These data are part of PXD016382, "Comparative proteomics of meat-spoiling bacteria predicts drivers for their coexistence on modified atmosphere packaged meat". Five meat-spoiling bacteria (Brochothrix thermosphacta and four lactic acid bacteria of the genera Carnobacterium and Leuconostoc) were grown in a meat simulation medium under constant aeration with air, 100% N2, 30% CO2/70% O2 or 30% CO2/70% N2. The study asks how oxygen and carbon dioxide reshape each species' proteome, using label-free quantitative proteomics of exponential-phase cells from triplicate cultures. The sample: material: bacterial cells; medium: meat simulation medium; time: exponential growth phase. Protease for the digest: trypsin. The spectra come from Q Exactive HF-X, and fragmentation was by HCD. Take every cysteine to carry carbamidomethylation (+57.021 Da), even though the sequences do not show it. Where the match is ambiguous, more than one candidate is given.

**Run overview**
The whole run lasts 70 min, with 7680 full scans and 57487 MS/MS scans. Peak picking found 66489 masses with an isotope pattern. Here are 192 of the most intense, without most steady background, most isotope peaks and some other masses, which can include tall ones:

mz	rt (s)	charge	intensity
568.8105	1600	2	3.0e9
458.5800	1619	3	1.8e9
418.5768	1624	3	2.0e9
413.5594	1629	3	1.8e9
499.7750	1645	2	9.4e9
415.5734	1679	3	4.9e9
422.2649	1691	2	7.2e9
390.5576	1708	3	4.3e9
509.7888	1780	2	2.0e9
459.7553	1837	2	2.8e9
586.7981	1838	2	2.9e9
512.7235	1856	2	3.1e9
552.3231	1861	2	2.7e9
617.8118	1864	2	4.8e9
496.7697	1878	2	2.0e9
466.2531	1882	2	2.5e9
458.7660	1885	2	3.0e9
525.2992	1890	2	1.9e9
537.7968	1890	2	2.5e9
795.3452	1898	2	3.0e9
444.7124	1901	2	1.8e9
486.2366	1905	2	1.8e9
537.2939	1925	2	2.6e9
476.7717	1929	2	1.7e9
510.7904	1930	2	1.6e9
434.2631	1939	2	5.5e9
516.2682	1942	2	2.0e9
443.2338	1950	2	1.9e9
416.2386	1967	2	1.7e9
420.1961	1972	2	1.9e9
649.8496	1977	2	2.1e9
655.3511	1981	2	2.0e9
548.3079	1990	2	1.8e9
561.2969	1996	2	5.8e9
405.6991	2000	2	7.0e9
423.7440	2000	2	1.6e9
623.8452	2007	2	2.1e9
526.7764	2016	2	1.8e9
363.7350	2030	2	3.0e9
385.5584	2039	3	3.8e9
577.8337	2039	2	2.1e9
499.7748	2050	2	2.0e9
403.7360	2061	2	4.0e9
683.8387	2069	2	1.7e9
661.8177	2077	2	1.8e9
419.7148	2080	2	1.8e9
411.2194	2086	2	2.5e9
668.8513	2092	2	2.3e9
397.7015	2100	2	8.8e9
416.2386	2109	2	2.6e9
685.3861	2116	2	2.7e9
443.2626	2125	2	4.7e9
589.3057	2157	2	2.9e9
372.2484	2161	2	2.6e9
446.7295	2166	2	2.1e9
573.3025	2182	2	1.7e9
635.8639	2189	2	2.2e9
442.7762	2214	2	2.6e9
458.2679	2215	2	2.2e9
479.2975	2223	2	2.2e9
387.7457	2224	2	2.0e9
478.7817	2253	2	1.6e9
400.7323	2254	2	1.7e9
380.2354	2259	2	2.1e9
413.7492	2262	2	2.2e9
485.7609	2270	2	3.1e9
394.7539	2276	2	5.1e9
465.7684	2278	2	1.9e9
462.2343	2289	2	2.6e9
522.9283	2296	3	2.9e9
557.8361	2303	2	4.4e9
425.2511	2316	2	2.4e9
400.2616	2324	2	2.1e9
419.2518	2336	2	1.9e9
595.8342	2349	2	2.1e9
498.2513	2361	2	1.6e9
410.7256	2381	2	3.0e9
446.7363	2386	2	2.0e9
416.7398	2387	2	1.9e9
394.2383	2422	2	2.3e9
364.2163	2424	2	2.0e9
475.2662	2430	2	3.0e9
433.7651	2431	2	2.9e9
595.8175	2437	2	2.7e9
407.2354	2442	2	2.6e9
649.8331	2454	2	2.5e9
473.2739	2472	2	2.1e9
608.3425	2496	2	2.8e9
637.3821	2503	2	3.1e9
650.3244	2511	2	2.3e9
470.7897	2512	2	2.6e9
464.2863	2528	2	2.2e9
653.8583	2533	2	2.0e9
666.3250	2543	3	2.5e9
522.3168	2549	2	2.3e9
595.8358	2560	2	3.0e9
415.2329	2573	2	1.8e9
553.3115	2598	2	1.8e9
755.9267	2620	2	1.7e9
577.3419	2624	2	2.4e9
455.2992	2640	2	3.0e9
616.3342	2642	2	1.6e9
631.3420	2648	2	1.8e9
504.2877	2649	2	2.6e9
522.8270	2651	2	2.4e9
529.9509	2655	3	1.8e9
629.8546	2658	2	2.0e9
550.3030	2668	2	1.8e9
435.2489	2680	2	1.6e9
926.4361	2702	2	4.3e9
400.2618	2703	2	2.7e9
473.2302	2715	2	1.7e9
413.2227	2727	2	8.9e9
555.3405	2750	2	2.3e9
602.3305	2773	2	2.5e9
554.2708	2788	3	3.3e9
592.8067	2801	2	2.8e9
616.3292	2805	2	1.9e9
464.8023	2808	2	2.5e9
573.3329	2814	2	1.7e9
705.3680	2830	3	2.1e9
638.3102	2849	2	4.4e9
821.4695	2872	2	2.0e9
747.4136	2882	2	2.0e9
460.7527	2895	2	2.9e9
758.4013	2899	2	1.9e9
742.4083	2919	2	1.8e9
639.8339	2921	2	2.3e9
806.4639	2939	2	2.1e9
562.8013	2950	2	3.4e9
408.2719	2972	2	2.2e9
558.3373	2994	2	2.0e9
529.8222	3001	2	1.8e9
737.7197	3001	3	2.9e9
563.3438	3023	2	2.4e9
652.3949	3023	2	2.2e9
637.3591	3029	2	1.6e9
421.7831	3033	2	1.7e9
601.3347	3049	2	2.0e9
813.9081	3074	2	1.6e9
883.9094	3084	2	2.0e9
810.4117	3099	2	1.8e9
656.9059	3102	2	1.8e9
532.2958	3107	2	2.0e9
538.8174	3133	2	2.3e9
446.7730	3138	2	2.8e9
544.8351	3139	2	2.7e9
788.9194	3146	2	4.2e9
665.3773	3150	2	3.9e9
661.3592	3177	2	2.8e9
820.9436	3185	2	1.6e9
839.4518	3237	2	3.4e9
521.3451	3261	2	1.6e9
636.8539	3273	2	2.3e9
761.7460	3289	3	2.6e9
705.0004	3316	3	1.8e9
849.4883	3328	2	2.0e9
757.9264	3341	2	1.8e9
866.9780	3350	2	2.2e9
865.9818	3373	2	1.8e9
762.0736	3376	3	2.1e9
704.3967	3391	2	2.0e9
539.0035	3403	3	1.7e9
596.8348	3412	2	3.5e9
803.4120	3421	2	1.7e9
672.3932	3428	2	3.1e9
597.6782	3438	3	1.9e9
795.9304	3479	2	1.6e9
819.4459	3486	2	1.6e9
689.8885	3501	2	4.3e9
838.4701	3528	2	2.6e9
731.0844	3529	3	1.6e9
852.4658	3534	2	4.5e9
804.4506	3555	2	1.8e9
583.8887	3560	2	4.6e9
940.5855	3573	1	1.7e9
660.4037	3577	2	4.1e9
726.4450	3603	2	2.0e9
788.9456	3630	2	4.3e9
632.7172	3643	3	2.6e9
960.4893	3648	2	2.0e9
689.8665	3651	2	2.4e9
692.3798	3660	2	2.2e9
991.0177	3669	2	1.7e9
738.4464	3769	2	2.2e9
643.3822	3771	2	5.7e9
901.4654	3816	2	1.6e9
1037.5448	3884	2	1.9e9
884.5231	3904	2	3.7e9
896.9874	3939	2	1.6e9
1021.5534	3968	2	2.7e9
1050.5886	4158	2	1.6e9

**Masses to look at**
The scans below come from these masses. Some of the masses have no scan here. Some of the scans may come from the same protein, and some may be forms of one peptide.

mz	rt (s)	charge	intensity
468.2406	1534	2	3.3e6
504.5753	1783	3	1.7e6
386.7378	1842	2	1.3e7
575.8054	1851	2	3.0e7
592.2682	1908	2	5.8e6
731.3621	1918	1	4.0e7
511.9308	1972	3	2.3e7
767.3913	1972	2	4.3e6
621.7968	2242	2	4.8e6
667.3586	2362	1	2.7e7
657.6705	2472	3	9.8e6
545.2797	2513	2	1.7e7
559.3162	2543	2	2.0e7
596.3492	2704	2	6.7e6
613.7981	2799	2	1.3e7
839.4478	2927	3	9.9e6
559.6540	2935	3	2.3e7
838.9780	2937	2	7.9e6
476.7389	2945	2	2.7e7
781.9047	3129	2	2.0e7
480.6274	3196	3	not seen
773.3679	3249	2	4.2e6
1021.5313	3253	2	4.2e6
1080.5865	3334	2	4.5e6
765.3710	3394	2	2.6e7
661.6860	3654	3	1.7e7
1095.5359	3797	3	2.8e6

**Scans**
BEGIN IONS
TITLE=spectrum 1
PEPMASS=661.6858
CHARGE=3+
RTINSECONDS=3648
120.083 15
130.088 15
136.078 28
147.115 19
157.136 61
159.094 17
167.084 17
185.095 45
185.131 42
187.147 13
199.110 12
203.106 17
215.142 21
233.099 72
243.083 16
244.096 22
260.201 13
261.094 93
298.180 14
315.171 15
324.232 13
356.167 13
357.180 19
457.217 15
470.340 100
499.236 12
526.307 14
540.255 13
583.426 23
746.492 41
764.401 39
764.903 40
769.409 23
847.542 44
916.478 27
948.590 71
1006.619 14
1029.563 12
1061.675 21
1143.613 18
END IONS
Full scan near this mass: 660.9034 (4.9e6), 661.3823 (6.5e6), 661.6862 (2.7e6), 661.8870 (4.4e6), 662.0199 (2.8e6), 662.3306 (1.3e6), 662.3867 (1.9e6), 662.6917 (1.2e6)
Fragment matches: 147.115 y1 +K | 526.307 y4 +HIE | 769.409 y6 +GW | 916.478 y7 +F | 1029.563 y8 +L | 1143.613 y9 +N | 764.401 y12^2+ +PTW | 185.131 b2 +LA | 357.180 b4 +GD | 130.088 y1-17 | 157.136 a2 | 244.096 int AGD | 298.180 int VPT | 499.236 int PTWN | 120.083 imm. F | 159.094 imm. W | 764.903 y12^2+ 13C
Best candidate: LAGDVPTWNLFGWHIEK
Est. probability: 0.99
From: PTS trehalose transporter subunit IIBC (CNY62_07265, A0A1D2LGH0)
Further peaks fit a co-eluting peptide: EMITTYLPLLK (2+, m/z 661.38): 260.201 y2 | 261.094 b2 | 470.340 y4 | 583.426 y5 | 746.492 y6 | 847.542 y7 | 948.590 y8 | 1061.675 y9

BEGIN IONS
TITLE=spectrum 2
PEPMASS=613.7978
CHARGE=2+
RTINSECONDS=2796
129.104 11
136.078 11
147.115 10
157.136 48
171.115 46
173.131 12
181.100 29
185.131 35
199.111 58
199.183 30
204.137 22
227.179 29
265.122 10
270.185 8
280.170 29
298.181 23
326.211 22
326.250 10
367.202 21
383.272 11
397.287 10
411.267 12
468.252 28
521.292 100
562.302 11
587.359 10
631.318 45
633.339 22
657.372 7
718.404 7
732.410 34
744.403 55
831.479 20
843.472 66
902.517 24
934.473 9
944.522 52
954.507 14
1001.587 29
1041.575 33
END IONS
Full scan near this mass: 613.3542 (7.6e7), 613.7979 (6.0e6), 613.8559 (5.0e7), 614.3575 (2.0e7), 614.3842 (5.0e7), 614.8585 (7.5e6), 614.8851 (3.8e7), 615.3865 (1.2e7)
Fragment matches: 587.359 y5 | 718.404 y6 +M | 934.473 y8 +SE | 265.122 a2 | 136.078 imm. Y
Best candidate: EYSEMGELIR
Est. probability: 0.90
From: Heat-inducible transcription repressor HrcA (hrcA, A0A1D2JWR9)

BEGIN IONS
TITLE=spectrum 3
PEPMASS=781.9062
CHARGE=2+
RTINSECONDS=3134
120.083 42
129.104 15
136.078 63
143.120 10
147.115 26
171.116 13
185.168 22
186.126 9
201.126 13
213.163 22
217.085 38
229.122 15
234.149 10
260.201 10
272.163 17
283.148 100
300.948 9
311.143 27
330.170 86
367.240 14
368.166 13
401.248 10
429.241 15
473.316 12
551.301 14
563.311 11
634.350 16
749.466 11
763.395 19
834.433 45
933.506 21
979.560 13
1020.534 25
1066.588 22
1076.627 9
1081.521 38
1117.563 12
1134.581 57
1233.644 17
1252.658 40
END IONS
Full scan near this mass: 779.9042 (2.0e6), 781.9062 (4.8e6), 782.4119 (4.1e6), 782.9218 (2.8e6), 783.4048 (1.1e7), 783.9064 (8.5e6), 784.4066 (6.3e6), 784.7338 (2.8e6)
Fragment matches: 147.115 y1 +K | 260.201 y2 +I | 473.316 y4 +NV | 749.466 y6 +YI | 979.560 y8 +TE | 1066.588 y9 +S | 1252.658 y11 +GE | 311.143 b2 +YF | 368.166 b3 +G | 129.104 y1-18 | 283.148 a2 | 120.083 imm. F | 136.078 imm. Y
Best candidate: YFGESTEYINVIK
Est. probability: 0.99
From: Heptaprenyl diphosphate synthase (CNY62_09825, A0A291BZL3)

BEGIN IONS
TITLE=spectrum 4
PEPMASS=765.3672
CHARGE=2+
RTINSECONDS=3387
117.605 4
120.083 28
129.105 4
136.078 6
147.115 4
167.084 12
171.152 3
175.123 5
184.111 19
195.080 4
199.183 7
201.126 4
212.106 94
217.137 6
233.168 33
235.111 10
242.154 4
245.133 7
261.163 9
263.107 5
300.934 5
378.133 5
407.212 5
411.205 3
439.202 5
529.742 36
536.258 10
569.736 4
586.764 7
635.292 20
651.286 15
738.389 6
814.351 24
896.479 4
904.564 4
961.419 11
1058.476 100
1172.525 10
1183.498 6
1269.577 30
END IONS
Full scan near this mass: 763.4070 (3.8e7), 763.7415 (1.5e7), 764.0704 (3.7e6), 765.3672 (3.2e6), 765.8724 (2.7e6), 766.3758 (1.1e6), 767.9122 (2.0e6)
Fragment matches: 175.123 y1 +R | 407.212 y3 +TM | 536.258 y4 +E | 651.286 y5 +D | 814.351 y6 +Y | 961.419 y7 +F | 1058.476 y8 +P | 529.742 y8^2+ | 1172.525 y9 +N | 586.764 y9^2+ | 1269.577 y10 +P | 635.292 y10^2+ | 261.163 b2 +FL | 233.168 a2 | 184.111 int PN-28 | 212.106 int PN | 217.137 int PF-28 | 245.133 int PF | 120.083 imm. F | 136.078 imm. Y
Best candidate: FLPNPFYDETMR
Est. probability: 0.99
From: RNase adapter RapZ (CNY62_01025, A0A291BV75)

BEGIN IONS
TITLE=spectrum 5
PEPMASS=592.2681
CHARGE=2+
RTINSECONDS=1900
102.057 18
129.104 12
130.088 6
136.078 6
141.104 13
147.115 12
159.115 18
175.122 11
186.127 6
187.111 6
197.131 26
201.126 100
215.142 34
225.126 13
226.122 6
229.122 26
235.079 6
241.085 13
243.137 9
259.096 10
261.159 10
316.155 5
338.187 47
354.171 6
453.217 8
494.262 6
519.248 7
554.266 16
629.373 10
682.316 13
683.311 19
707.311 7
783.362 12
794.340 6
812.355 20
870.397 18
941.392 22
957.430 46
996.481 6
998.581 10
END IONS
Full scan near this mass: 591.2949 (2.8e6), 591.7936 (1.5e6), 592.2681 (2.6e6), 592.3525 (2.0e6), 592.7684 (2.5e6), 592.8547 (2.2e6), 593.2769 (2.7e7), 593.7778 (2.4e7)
Fragment matches: 175.122 y1 +R | 338.187 y2 +Y | 453.217 y3 +D | 554.266 y4 +T | 683.311 y5 +E | 812.355 y6 +E | 941.392 y7 +E | 243.137 b2 +EL | 794.340 y6-18 | 225.126 b2-18 | 354.171 b3-18 | 102.057 a1 | 215.142 a2 | 136.078 imm. Y
Best candidate: ELEEETDYR
Est. probability: 0.99
From: NUDIX hydrolase (CNY62_09705, A0A1D2LV74)

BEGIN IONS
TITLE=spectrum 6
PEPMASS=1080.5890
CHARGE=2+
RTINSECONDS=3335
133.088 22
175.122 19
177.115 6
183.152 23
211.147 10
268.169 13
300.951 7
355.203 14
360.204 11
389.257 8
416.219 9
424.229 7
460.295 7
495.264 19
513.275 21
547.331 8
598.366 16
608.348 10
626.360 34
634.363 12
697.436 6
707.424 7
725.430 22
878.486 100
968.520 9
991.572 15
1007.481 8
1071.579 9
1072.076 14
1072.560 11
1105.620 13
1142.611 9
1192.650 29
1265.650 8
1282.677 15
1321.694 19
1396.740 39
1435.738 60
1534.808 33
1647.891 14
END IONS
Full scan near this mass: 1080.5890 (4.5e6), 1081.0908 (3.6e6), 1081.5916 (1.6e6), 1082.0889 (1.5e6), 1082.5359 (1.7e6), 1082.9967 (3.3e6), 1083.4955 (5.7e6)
Fragment matches: 175.122 y1 +R | 389.257 y3 +TI | 460.295 y4 +A | 547.331 y5 +S | 634.363 y6 +S | 878.486 y8 +PF | 991.572 y9 +L | 1105.620 y10 +N | 1192.650 y11 +S | 1321.694 y12 +E | 1435.738 y13 +N | 1534.808 y14 +V | 1647.891 y15 +L | 211.147 b2 +PI | 268.169 b3 +G | 355.203 b4 +S | 513.275 b6 +SA | 626.360 b7 +L | 725.430 b8 +V | 968.520 b10 +NE | 1282.677 b13 +SNL | 424.229 b5-18 | 495.264 b6-18 | 608.348 b7-18 | 707.424 b8-18 | 1265.650 b13-17 | 183.152 a2 | 598.366 a7 | 697.436 a8 | 1071.579 p-18^2+ | 1072.076 p-17^2+
Best candidate: PIGSSALVNESNLPFSSATIR
Est. probability: 0.99
From: Heat-inducible transcription repressor HrcA (hrcA, A0A1D2JWR9)

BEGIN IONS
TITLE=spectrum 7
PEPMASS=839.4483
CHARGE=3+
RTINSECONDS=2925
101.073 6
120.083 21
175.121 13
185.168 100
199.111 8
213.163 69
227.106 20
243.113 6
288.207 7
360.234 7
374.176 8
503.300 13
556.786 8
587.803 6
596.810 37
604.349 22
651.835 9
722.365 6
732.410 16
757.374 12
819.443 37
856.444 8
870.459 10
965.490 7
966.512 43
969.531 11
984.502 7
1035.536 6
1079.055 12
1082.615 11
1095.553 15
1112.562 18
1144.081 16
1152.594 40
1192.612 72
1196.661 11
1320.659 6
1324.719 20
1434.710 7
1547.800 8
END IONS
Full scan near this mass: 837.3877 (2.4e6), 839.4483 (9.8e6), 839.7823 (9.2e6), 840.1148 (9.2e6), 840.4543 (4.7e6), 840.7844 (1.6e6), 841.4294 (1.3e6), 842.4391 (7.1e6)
Fragment matches: 175.121 y1 +R | 288.207 y2 +I | 503.300 y4 +SQ | 604.349 y5 +T | 732.410 y6 +Q | 819.443 y7 +S | 966.512 y8 +F | 1095.553 y9 +E | 1192.612 y10 +P | 596.810 y10^2+ | 1434.710 y12 +NQ | 1547.800 y13 +L | 1035.536 y18^2+ | 1079.055 y19^2+ +S | 1152.594 y20^2+ +F | 213.163 b2 +IV | 360.234 b3 +F | 856.444 b8 | 969.531 b9 +I | 1082.615 b10 +L | 1196.661 b11 +N | 1324.719 b12 +Q | 587.803 y10-18^2+ | 651.835 y11-18^2+ | 1144.081 y20-17^2+ | 185.168 a2 | 199.111 int PE-28 | 227.106 int PE | 243.113 int NQ | 374.176 int PEF | 101.073 imm. Q | 120.083 imm. F
Best candidate: IVFSGQSHILNQPEFSQTSQIR
Est. probability: 0.99
From: Heat-inducible transcription repressor HrcA (hrcA, A0A1D2JWR9)

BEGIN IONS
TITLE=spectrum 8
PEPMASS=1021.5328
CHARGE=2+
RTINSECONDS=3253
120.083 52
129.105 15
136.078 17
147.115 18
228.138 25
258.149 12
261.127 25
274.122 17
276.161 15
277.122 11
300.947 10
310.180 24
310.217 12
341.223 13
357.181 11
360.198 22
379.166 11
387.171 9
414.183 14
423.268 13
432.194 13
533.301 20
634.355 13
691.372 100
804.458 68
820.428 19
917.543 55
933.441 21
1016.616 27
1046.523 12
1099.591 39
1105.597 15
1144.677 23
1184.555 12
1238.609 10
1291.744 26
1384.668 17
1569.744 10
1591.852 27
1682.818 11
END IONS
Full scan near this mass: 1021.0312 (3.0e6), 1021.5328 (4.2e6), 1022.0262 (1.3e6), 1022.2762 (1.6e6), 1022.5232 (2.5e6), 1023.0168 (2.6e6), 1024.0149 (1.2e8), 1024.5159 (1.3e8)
Fragment matches: 147.115 y1 +K | 276.161 y2 +E | 533.301 y5 +GTV | 634.355 y6 +T | 691.372 y7 +G | 804.458 y8 +I | 917.543 y9 +I | 1016.616 y10 +V | 1144.677 y11 +Q | 1291.744 y12 +F | 1591.852 y15 +N[+0.9840]GQ | 379.166 b4 | 129.105 y1-18 | 258.149 y2-18 | 274.122 b3-18 | 432.194 b5-18 | 228.138 int QV | 341.223 int QVI | 120.083 imm. F
Best candidate: GSFSAN[+0.9840]GQFQVIIGTGTVEK at M+1
Est. probability: 0.90
From: PTS trehalose transporter subunit IIBC (CNY62_07265, A0A1D2LGH0)

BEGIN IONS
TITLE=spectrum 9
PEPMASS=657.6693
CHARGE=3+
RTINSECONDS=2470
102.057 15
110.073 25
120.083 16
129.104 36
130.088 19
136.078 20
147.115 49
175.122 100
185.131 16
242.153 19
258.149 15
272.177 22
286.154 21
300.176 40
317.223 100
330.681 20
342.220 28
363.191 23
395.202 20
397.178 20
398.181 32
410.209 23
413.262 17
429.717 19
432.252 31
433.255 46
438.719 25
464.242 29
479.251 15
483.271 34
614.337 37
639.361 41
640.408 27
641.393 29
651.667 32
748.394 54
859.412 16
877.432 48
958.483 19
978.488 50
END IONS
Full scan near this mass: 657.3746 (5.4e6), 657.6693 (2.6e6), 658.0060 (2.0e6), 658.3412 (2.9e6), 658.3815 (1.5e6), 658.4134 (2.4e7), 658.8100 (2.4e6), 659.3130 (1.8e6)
Fragment matches: 147.115 y1 +K | 363.191 y3 +SE | 464.242 y4 +T | 748.394 y7 +GNL | 877.432 y8 +E | 978.488 y9 +T | 129.104 y1-18 | 130.088 y1-17 | 258.149 y2-18 | 410.209 b4-18 | 330.681 b6-18^2+ | 395.202 b7-18^2+ | 438.719 b8-18^2+ | 651.667 p-18^3+ | 102.057 imm. E | 110.073 imm. H
Best candidate: QALDIHESVTEGNLTSEK
Est. probability: 0.90
From: Heptaprenyl diphosphate synthase (CNY62_09825, A0A291BZL3)

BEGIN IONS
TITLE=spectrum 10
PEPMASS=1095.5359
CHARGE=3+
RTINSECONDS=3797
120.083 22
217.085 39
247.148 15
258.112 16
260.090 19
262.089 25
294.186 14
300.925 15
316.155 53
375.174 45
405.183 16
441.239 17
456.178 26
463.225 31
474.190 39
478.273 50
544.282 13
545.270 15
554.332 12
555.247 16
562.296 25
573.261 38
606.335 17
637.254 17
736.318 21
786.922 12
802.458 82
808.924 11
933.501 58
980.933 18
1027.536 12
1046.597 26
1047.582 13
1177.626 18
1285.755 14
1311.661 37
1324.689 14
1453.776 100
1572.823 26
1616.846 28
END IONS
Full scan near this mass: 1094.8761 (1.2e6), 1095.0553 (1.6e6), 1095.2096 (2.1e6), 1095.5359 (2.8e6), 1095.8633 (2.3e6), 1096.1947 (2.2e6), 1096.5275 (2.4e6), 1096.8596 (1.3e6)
Fragment matches: 294.186 y2 +FK | 1572.823 y13 | 786.922 y13^2+ | 217.085 b2 +SE | 316.155 b3 +V | 463.225 b4 +F | 562.296 b5 +V | 544.282 b5-18 | 375.174 int LTC | 405.183 int FQE | 441.239 int EPTI | 120.083 imm. F
Best candidate: SEVFVVEQ[+0.9840]ECVFQEPTIEDLTCLHVFK at M+1
Est. probability: 0.20
Competing matches: SEVFVVEQECVFQ[+0.9840]EPTIEDLTCLHVFK at M+1 0.20; SEVFVVEQECVFQEPTIEDLTCLHVFK at M+2 0.15
The 1 Da shift has two readings: isotope or deamidation.
From: GNAT family N-acetyltransferase (CNY62_05155, A0A1D2LNK5), if the peptide is right

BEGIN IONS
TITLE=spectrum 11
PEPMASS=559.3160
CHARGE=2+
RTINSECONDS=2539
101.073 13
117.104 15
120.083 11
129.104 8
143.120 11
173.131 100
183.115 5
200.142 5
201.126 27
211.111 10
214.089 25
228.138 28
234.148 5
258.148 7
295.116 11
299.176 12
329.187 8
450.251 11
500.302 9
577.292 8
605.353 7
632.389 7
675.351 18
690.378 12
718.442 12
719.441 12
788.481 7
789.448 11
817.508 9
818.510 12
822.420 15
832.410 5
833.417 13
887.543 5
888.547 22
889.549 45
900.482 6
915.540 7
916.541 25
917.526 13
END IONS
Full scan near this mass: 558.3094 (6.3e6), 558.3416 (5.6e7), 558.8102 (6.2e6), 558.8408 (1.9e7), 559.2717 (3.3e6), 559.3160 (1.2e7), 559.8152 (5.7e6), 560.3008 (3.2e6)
Fragment matches: 234.148 y2 +SK | 577.292 y5 +DEV | 690.378 y6 +I | 789.448 y7 +V | 201.126 b2 +SI | 329.187 b3 +Q | 129.104 y1-18 | 900.482 y8-17 | 450.251 y8-18^2+ | 183.115 b2-18 | 173.131 a2 | 101.073 imm. Q
Best candidate: SIQVIDEVSK
Est. probability: 0.90
From: Heat-inducible transcription repressor HrcA (hrcA, A0A1D2JWR9)

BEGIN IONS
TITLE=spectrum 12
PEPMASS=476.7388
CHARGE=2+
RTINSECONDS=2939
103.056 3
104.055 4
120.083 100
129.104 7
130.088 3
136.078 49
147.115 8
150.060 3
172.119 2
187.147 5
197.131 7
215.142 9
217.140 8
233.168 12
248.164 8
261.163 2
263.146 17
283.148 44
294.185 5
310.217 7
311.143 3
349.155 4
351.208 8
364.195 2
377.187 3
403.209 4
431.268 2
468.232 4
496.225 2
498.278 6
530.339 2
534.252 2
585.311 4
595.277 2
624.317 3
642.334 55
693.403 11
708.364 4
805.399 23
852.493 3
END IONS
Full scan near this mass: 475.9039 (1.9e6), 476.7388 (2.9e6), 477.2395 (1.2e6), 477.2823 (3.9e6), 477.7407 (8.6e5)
Fragment matches: 147.115 y1 +K | 294.185 y2 +F | 351.208 y3 +G | 498.278 y4 +F | 585.311 y5 +S | 642.334 y6 +G | 805.399 y7 +Y | 311.143 b2 +FY | 129.104 y1-18 | 130.088 y1-17 | 624.317 y6-18 | 283.148 a2 | 349.155 int GSFG | 120.083 imm. F | 136.078 imm. Y
Best candidate: FYGSFGFK
Est. probability: 0.99
From: GNAT family N-acetyltransferase (CNY62_05155, A0A1D2LNK5)

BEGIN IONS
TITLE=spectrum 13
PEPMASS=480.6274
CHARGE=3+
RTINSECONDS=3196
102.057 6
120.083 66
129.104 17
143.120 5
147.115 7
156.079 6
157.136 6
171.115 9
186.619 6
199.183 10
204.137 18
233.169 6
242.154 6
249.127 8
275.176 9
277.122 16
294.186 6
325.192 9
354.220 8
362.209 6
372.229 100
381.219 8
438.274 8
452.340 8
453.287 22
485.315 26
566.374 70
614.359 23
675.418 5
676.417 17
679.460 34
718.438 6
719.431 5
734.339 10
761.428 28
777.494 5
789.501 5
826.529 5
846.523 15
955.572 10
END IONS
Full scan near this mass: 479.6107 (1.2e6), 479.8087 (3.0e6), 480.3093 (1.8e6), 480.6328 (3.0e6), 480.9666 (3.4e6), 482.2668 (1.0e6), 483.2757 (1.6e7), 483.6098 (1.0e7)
Fragment matches: 147.115 y1 +K | 204.137 y2 +G | 275.176 y3 +A | 372.229 y4 +P | 186.619 y4^2+ | 485.315 y5 +I | 614.359 y6 +E | 761.428 y7 +F | 381.219 y7^2+ | 453.287 b5 | 566.374 b6 +I | 679.460 b7 +L | 826.529 b8 +F | 955.572 b9 +E | 129.104 y1-18 | 354.220 y4-18 | 242.154 int GAI | 249.127 int FE-28 | 277.122 int FE | 325.192 int PVGA | 102.057 imm. E | 120.083 imm. F
Best candidate: KPVGAILFEIPAGK
Est. probability: 0.90
From: NUDIX hydrolase (CNY62_09705, A0A1D2LV74)

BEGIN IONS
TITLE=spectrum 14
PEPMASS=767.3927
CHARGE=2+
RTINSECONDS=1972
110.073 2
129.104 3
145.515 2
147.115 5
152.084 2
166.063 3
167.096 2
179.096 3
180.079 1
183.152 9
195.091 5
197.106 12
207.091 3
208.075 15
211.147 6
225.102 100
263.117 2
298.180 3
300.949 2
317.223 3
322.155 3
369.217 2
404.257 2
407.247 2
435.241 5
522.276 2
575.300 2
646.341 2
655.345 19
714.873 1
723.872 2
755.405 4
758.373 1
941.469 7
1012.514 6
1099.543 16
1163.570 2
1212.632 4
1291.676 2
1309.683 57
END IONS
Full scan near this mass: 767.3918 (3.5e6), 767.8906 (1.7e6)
Fragment matches: 147.115 y1 +K | 317.223 y3 +GI | 404.257 y4 +S | 755.405 y7 +STY | 941.469 y9 +GE | 1012.514 y10 +A | 1099.543 y11 +S | 1212.632 y12 +L | 1309.683 y13 +P | 655.345 y13^2+ | 723.872 y14^2+ +H | 225.102 b2 +SH | 322.155 b3 +P | 435.241 b4 +L | 522.276 b5 +S | 129.104 y1-18 | 1291.676 y13-18 | 646.341 y13-18^2+ | 714.873 y14-18^2+ | 207.091 b2-18 | 575.300 b6-18 | 197.106 a2 | 407.247 a4 | 183.152 int PL-28 | 211.147 int PL | 298.180 int PLS | 369.217 int PLSA | 110.073 imm. H
Best candidate: SHPLSAGESTYSGIK
Est. probability: 0.99
From: RNase adapter RapZ (CNY62_01025, A0A291BV75)

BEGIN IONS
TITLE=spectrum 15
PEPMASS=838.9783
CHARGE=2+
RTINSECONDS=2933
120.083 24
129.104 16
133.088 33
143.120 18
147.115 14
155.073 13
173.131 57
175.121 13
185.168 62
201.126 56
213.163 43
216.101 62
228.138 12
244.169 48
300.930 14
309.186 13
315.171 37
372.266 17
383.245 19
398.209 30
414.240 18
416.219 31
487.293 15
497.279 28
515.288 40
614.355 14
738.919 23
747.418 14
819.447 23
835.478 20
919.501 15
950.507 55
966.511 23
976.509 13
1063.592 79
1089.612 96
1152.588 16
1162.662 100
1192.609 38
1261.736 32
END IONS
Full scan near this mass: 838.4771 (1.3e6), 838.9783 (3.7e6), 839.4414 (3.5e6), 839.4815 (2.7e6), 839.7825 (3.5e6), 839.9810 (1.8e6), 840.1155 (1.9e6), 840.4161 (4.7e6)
Fragment matches: 147.115 y1 +K | 244.169 y2 +P | 372.266 y3 +K | 835.478 y7 | 950.507 y8 +D | 1063.592 y9 +I | 1162.662 y10 +V | 1261.736 y11 +V | 738.919 y13^2+ +SQ | 201.126 b2 +SI | 416.219 b4 +SQ | 515.288 b5 +V | 614.355 b6 +V | 129.104 y1-18 | 398.209 b4-18 | 497.279 b5-18 | 173.131 a2 | 487.293 a5 | 185.168 int VI-28 | 213.163 int VI | 216.101 int SQ | 228.138 int QV | 315.171 int SQV | 414.240 int SQVV | 120.083 imm. F
Best candidate: SISQVVIDTTNFKPK
Est. probability: 0.99
From: RNase adapter RapZ (CNY62_01025, A0A291BV75)

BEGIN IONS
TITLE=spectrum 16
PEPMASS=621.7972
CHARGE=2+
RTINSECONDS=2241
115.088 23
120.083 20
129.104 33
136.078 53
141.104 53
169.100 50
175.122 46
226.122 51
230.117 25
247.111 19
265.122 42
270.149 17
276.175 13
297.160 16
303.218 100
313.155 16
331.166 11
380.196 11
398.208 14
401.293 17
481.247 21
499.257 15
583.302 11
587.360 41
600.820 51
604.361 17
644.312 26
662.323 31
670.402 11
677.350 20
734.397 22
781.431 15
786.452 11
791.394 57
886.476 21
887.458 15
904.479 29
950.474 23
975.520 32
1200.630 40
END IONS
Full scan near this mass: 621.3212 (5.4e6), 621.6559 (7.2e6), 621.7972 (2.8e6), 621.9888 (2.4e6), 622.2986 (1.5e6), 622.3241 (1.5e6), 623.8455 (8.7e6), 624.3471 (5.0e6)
Relative to scan 2, the neutral mass is about 16.00 Da heavier. Shared peaks include scan 2's y5. Shifted by that mass: that scan's y6 to 734.397, y8 to 950.474.
Fragment matches: 175.122 y1 +R | 401.293 y3 +LI | 587.360 y5 +GE | 734.397 y6 +M[+15.9949] | 950.474 y8 +SE | 670.402 y6-64 | 886.476 y8-64 | 265.122 a2 | 136.078 imm. Y
Best candidate: EYSEM[+15.9949]GELIR
Est. probability: 0.99
From: Heat-inducible transcription repressor HrcA (hrcA, A0A1D2JWR9)

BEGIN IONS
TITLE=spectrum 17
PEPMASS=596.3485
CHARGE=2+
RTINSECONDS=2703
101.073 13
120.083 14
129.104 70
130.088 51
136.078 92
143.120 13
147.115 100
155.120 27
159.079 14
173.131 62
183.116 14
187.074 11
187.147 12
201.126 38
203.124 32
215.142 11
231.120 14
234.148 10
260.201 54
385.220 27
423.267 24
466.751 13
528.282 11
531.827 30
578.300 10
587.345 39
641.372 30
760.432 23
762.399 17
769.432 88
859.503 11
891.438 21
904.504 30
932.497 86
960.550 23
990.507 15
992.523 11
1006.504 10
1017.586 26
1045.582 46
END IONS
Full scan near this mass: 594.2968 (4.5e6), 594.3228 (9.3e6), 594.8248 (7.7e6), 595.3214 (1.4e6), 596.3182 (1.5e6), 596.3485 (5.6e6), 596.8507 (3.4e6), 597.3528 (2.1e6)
Fragment matches: 147.115 y1 +K | 260.201 y2 +L | 423.267 y3 +Y | 531.827 y8^2+ | 528.282 b4 | 641.372 b5 +L | 769.432 b6 +Q | 385.220 b6^2+ | 932.497 b7 +Y | 466.751 b7^2+ | 1045.582 b8 +L | 129.104 y1-18 | 130.088 y1-17 | 904.504 a7 | 1017.586 a8 | 587.345 p-18^2+ | 101.073 imm. Q | 136.078 imm. Y
Best candidate: ERELLQYLK
Est. probability: 0.99
From: RNase adapter RapZ (CNY62_01025, A0A291BV75)

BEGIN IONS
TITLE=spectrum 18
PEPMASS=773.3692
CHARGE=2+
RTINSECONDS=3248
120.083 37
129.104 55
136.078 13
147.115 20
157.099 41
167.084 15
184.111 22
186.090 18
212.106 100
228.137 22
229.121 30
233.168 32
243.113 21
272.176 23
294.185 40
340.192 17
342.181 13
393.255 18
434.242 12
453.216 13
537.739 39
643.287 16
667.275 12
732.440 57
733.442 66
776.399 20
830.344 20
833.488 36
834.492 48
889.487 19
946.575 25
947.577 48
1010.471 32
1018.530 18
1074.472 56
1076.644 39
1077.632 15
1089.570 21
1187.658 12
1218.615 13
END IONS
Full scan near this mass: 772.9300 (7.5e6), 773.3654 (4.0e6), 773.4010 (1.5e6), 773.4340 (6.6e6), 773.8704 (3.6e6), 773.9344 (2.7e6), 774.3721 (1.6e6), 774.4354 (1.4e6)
Against scan 4, this peptide measures about 16.00 Da heavier. Moved by the same mass, divided by the ion's charge: that scan's y5 to 667.275, y6 to 830.344, y8 to 1074.472, y8^2+ to 537.739, y10^2+ to 643.287.
Fragment matches: 667.275 y5 | 830.344 y6 +Y | 1074.472 y8 +PF | 537.739 y8^2+ | 643.287 y10^2+ +PN | 1010.471 y8-64 | 233.168 a2 | 120.083 imm. F | 136.078 imm. Y
Best candidate: FLPNPFYDETM[+15.9949]R
Est. probability: 0.90
From: RNase adapter RapZ (CNY62_01025, A0A291BV75)
Further peaks fit a co-eluting peptide: GVANQELTPELVFK (2+, m/z 772.93): 147.115 y1 | 157.099 b2 | 228.137 b3 | 294.185 y2 | 342.181 b4 | 393.255 y3 | 732.440 y6 | 833.488 y7 | 946.575 y8

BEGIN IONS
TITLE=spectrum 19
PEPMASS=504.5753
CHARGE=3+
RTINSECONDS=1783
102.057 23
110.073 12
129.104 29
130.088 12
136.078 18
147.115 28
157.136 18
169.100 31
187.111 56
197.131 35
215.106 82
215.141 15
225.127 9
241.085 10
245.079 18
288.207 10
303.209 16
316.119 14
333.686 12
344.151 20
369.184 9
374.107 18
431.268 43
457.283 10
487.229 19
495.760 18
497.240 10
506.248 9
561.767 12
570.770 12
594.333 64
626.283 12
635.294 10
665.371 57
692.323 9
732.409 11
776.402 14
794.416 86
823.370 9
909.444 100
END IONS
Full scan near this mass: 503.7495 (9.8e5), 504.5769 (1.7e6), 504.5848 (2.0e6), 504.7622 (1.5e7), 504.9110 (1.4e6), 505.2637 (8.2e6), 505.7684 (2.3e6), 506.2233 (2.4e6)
Fragment matches: 147.115 y1 +K | 333.686 y5^2+ | 506.248 y8^2+ +ETD | 570.770 y9^2+ +E | 635.294 y10^2+ +E | 129.104 y1-18 | 130.088 y1-17 | 497.240 y8-18^2+ | 561.767 y9-18^2+ | 626.283 y10-18^2+ | 225.127 b2-18 | 102.057 a1 | 215.141 a2 | 136.078 imm. Y
Best candidate: ELEEETDYRAEK
Est. probability: 0.90
From: NUDIX hydrolase (CNY62_09705, A0A1D2LV74)

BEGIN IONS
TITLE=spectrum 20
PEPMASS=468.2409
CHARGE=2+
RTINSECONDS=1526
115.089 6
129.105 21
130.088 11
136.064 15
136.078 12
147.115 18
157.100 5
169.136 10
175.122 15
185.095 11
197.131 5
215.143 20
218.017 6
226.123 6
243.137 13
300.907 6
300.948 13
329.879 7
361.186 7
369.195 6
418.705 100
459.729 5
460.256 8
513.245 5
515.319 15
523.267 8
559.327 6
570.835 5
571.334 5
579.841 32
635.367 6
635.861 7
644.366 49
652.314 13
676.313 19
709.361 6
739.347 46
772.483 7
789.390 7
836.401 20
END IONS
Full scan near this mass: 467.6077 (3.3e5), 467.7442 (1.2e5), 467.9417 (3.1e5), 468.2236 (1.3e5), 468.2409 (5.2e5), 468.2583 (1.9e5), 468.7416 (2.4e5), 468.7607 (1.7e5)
Fragment matches: 175.122 y1 +R | 523.267 y4 +QGY | 652.314 y5 +E | 739.347 y6 +S | 836.401 y7 +P | 418.705 y7^2+ | 197.131 b2 +VP | 169.136 a2 | 459.729 p-17^2+ | 136.078 imm. Y
Best candidate: VPSEQGYR
Est. probability: 0.99
From: Heat-inducible transcription repressor HrcA (hrcA, A0A1D2JWR9)

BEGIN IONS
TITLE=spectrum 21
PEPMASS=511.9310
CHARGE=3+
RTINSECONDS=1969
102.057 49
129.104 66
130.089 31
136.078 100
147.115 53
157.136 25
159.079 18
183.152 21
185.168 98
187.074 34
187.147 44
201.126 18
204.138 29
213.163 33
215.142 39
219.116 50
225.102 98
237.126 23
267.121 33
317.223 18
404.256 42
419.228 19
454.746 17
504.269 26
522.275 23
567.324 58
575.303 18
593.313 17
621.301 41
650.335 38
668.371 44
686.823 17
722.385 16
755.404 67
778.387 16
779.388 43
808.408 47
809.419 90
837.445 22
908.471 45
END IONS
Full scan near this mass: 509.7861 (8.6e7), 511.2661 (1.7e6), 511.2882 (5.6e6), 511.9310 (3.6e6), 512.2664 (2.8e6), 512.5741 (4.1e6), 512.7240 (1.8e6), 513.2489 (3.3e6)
Same neutral mass as scan 14, in a different charge state and at about the same time. The peaks in common include scan 14's b2, b5, y1, y3, y4 and y7.
Fragment matches: 147.115 y1 +K | 317.223 y3 +GI | 404.256 y4 +S | 567.324 y5 +Y | 668.371 y6 +T | 755.404 y7 +S | 225.102 b2 +SH | 522.275 b5 +PLS | 593.313 b6 +A | 650.335 b7 +G | 779.388 b8 +E | 129.104 y1-18 | 130.089 y1-17 | 504.269 b5-18 | 575.303 b6-18 | 102.057 imm. E | 136.078 imm. Y
Best candidate: SHPLSAGESTYSGIK
Est. probability: 0.99
From: RNase adapter RapZ (CNY62_01025, A0A291BV75)

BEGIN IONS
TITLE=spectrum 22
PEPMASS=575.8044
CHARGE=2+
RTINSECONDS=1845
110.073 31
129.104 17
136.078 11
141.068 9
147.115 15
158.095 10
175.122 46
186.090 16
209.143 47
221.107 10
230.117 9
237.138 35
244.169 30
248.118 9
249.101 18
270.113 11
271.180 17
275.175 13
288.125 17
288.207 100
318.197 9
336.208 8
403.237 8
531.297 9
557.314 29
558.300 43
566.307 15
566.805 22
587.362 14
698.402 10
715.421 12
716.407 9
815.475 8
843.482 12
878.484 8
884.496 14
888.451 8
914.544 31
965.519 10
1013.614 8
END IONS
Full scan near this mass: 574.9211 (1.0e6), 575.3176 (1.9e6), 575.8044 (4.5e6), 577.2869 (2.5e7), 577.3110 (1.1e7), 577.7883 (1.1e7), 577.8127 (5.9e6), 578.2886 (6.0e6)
Fragment matches: 147.115 y1 +K | 275.175 y3 +AG | 403.237 y4 +Q | 587.362 y6 +AL | 715.421 y7 +Q | 878.484 y8 +Y | 965.519 y9 +S | 186.090 b2 +AN | 129.104 y1-18 | 158.095 a2 | 566.805 p-18^2+ | 136.078 imm. Y
Best candidate: ANSYQALQAGK
Est. probability: 0.99
From: Heptaprenyl diphosphate synthase (CNY62_09825, A0A291BZL3)

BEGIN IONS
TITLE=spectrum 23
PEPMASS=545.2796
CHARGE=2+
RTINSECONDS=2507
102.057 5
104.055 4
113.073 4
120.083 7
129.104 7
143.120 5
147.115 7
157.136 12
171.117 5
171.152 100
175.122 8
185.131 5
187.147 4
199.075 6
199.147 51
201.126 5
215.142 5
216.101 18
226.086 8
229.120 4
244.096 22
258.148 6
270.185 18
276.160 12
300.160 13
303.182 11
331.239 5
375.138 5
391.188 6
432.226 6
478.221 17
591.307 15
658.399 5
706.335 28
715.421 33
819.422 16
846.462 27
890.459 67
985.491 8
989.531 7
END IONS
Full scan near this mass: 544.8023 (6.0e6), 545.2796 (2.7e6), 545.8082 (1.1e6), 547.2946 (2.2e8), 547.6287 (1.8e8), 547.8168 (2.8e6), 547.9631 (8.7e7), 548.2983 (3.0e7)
Fragment matches: 175.122 y1 +R | 303.182 y2 +Q | 432.226 y3 +E | 658.399 y5 +IL | 715.421 y6 +G | 846.462 y7 +M | 244.096 b2 +NE | 375.138 b3 +M | 226.086 b2-18 | 216.101 a2 | 102.057 imm. E | 104.055 imm. M
Best candidate: NEMGILEQR
Est. probability: 0.99
From: Heat-inducible transcription repressor HrcA (hrcA, A0A1D2JWR9)
Further peaks fit a co-eluting peptide: VVAIDISDEK (2+, m/z 544.80): 147.115 y1 | 199.147 b2 | 270.185 b3 | 276.160 y2 | 391.188 y3 | 478.221 y4 | 591.307 y5 | 706.335 y6 | 819.422 y7 | 890.459 y8 | 989.531 y9

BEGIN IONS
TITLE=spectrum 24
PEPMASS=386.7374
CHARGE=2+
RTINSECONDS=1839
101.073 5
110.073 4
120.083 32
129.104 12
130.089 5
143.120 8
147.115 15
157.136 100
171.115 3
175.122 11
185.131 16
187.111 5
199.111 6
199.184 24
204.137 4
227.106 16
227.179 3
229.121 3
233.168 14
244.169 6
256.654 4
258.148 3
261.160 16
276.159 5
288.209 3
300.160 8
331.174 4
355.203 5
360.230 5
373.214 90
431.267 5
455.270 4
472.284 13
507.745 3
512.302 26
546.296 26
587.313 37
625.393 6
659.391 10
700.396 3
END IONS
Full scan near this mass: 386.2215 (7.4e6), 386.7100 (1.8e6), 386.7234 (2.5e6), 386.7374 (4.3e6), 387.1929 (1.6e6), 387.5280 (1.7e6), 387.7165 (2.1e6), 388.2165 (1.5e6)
Fragment matches: 147.115 y1 +K | 204.137 y2 +G | 261.160 y3 +G | 360.230 y4 +V | 431.267 y5 +A | 546.296 y6 +D | 227.179 b2 +II | 129.104 y1-18 | 130.089 y1-17 | 187.111 y2-17 | 199.184 a2
Best candidate: IIDAVGGK
Est. probability: 0.98
From: PTS trehalose transporter subunit IIBC (CNY62_07265, A0A1D2LGH0)
Further peaks fit a co-eluting peptide: AIDVPEK (2+, m/z 386.22): 185.131 b2 | 276.159 y2 | 300.160 b3 | 373.214 y3 | 472.284 y4 | 587.313 y5 | 700.396 y6

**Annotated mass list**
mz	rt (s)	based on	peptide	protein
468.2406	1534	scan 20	VPSEQGYR	hrcA
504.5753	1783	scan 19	ELEEETDYRAEK	NUDIX hydrolase (A0A1D2LV74)
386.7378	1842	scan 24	IIDAVGGK	PTS trehalose transporter subunit IIBC (A0A1D2LGH0)
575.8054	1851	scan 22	ANSYQALQAGK	Heptaprenyl diphosphate synthase (A0A291BZL3)
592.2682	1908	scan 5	ELEEETDYR	NUDIX hydrolase (A0A1D2LV74)
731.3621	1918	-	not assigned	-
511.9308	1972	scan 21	SHPLSAGESTYSGIK	RNase adapter RapZ (A0A291BV75)
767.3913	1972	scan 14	SHPLSAGESTYSGIK	RNase adapter RapZ (A0A291BV75)
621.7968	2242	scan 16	EYSEM[+15.9949]GELIR	hrcA
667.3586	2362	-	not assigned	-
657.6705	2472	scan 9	QALDIHESVTEGNLTSEK	Heptaprenyl diphosphate synthase (A0A291BZL3)
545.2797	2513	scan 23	NEMGILEQR	hrcA
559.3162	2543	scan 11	SIQVIDEVSK	hrcA
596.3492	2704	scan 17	ERELLQYLK	RNase adapter RapZ (A0A291BV75)
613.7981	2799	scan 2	EYSEMGELIR	hrcA
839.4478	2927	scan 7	IVFSGQSHILNQPEFSQTSQIR	hrcA
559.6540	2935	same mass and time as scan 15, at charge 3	SISQVVIDTTNFKPK	RNase adapter RapZ (A0A291BV75)
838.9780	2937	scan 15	SISQVVIDTTNFKPK	RNase adapter RapZ (A0A291BV75)
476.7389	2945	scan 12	FYGSFGFK	GNAT family N-acetyltransferase (A0A1D2LNK5)
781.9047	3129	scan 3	YFGESTEYINVIK	Heptaprenyl diphosphate synthase (A0A291BZL3)
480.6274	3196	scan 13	KPVGAILFEIPAGK	NUDIX hydrolase (A0A1D2LV74)
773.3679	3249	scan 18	FLPNPFYDETM[+15.9949]R	RNase adapter RapZ (A0A291BV75)
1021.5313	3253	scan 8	GSFSAN[+0.9840]GQFQVIIGTGTVEK at M+1	PTS trehalose transporter subunit IIBC (A0A1D2LGH0)
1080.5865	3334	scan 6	PIGSSALVNESNLPFSSATIR	hrcA
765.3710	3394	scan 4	FLPNPFYDETMR	RNase adapter RapZ (A0A291BV75)
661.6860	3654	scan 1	LAGDVPTWNLFGWHIEK	PTS trehalose transporter subunit IIBC (A0A1D2LGH0)
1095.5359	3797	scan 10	SEVFVVEQ[+0.9840]ECVFQEPTIEDLTCLHVFK at M+1 (only a guess)	GNAT family N-acetyltransferase (A0A1D2LNK5), if the peptide is right

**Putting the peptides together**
- Scans 1, 8 and 24: 3 peptides of PTS trehalose transporter subunit IIBC (CNY62_07265, A0A1D2LGH0). These scans cover residues 11-18, 54-73 and 213-229 of its 471 residues.
- Scans 2, 6, 7, 11, 16, 20 and 23: 6 peptides of Heat-inducible transcription repressor HrcA (hrcA, A0A1D2JWR9). These scans cover residues 23-52, 65-72, 99-108, 231-252 and 321-330 of its 348 residues.
- Scans 3, 9 and 22: 3 peptides of Heptaprenyl diphosphate synthase (CNY62_09825, A0A291BZL3). These scans cover residues 74-91, 138-148 and 168-180 of its 249 residues.
- Scans 4, 14, 15, 17, 18 and 21: 4 peptides of RNase adapter RapZ (CNY62_01025, A0A291BV75). These scans cover residues 110-124, 126-149 and 192-203 of its 291 residues.
- Scans 5, 13 and 19: 3 peptides of NUDIX hydrolase (CNY62_09705, A0A1D2LV74). These scans cover residues 65-78 and 93-104 of its 183 residues.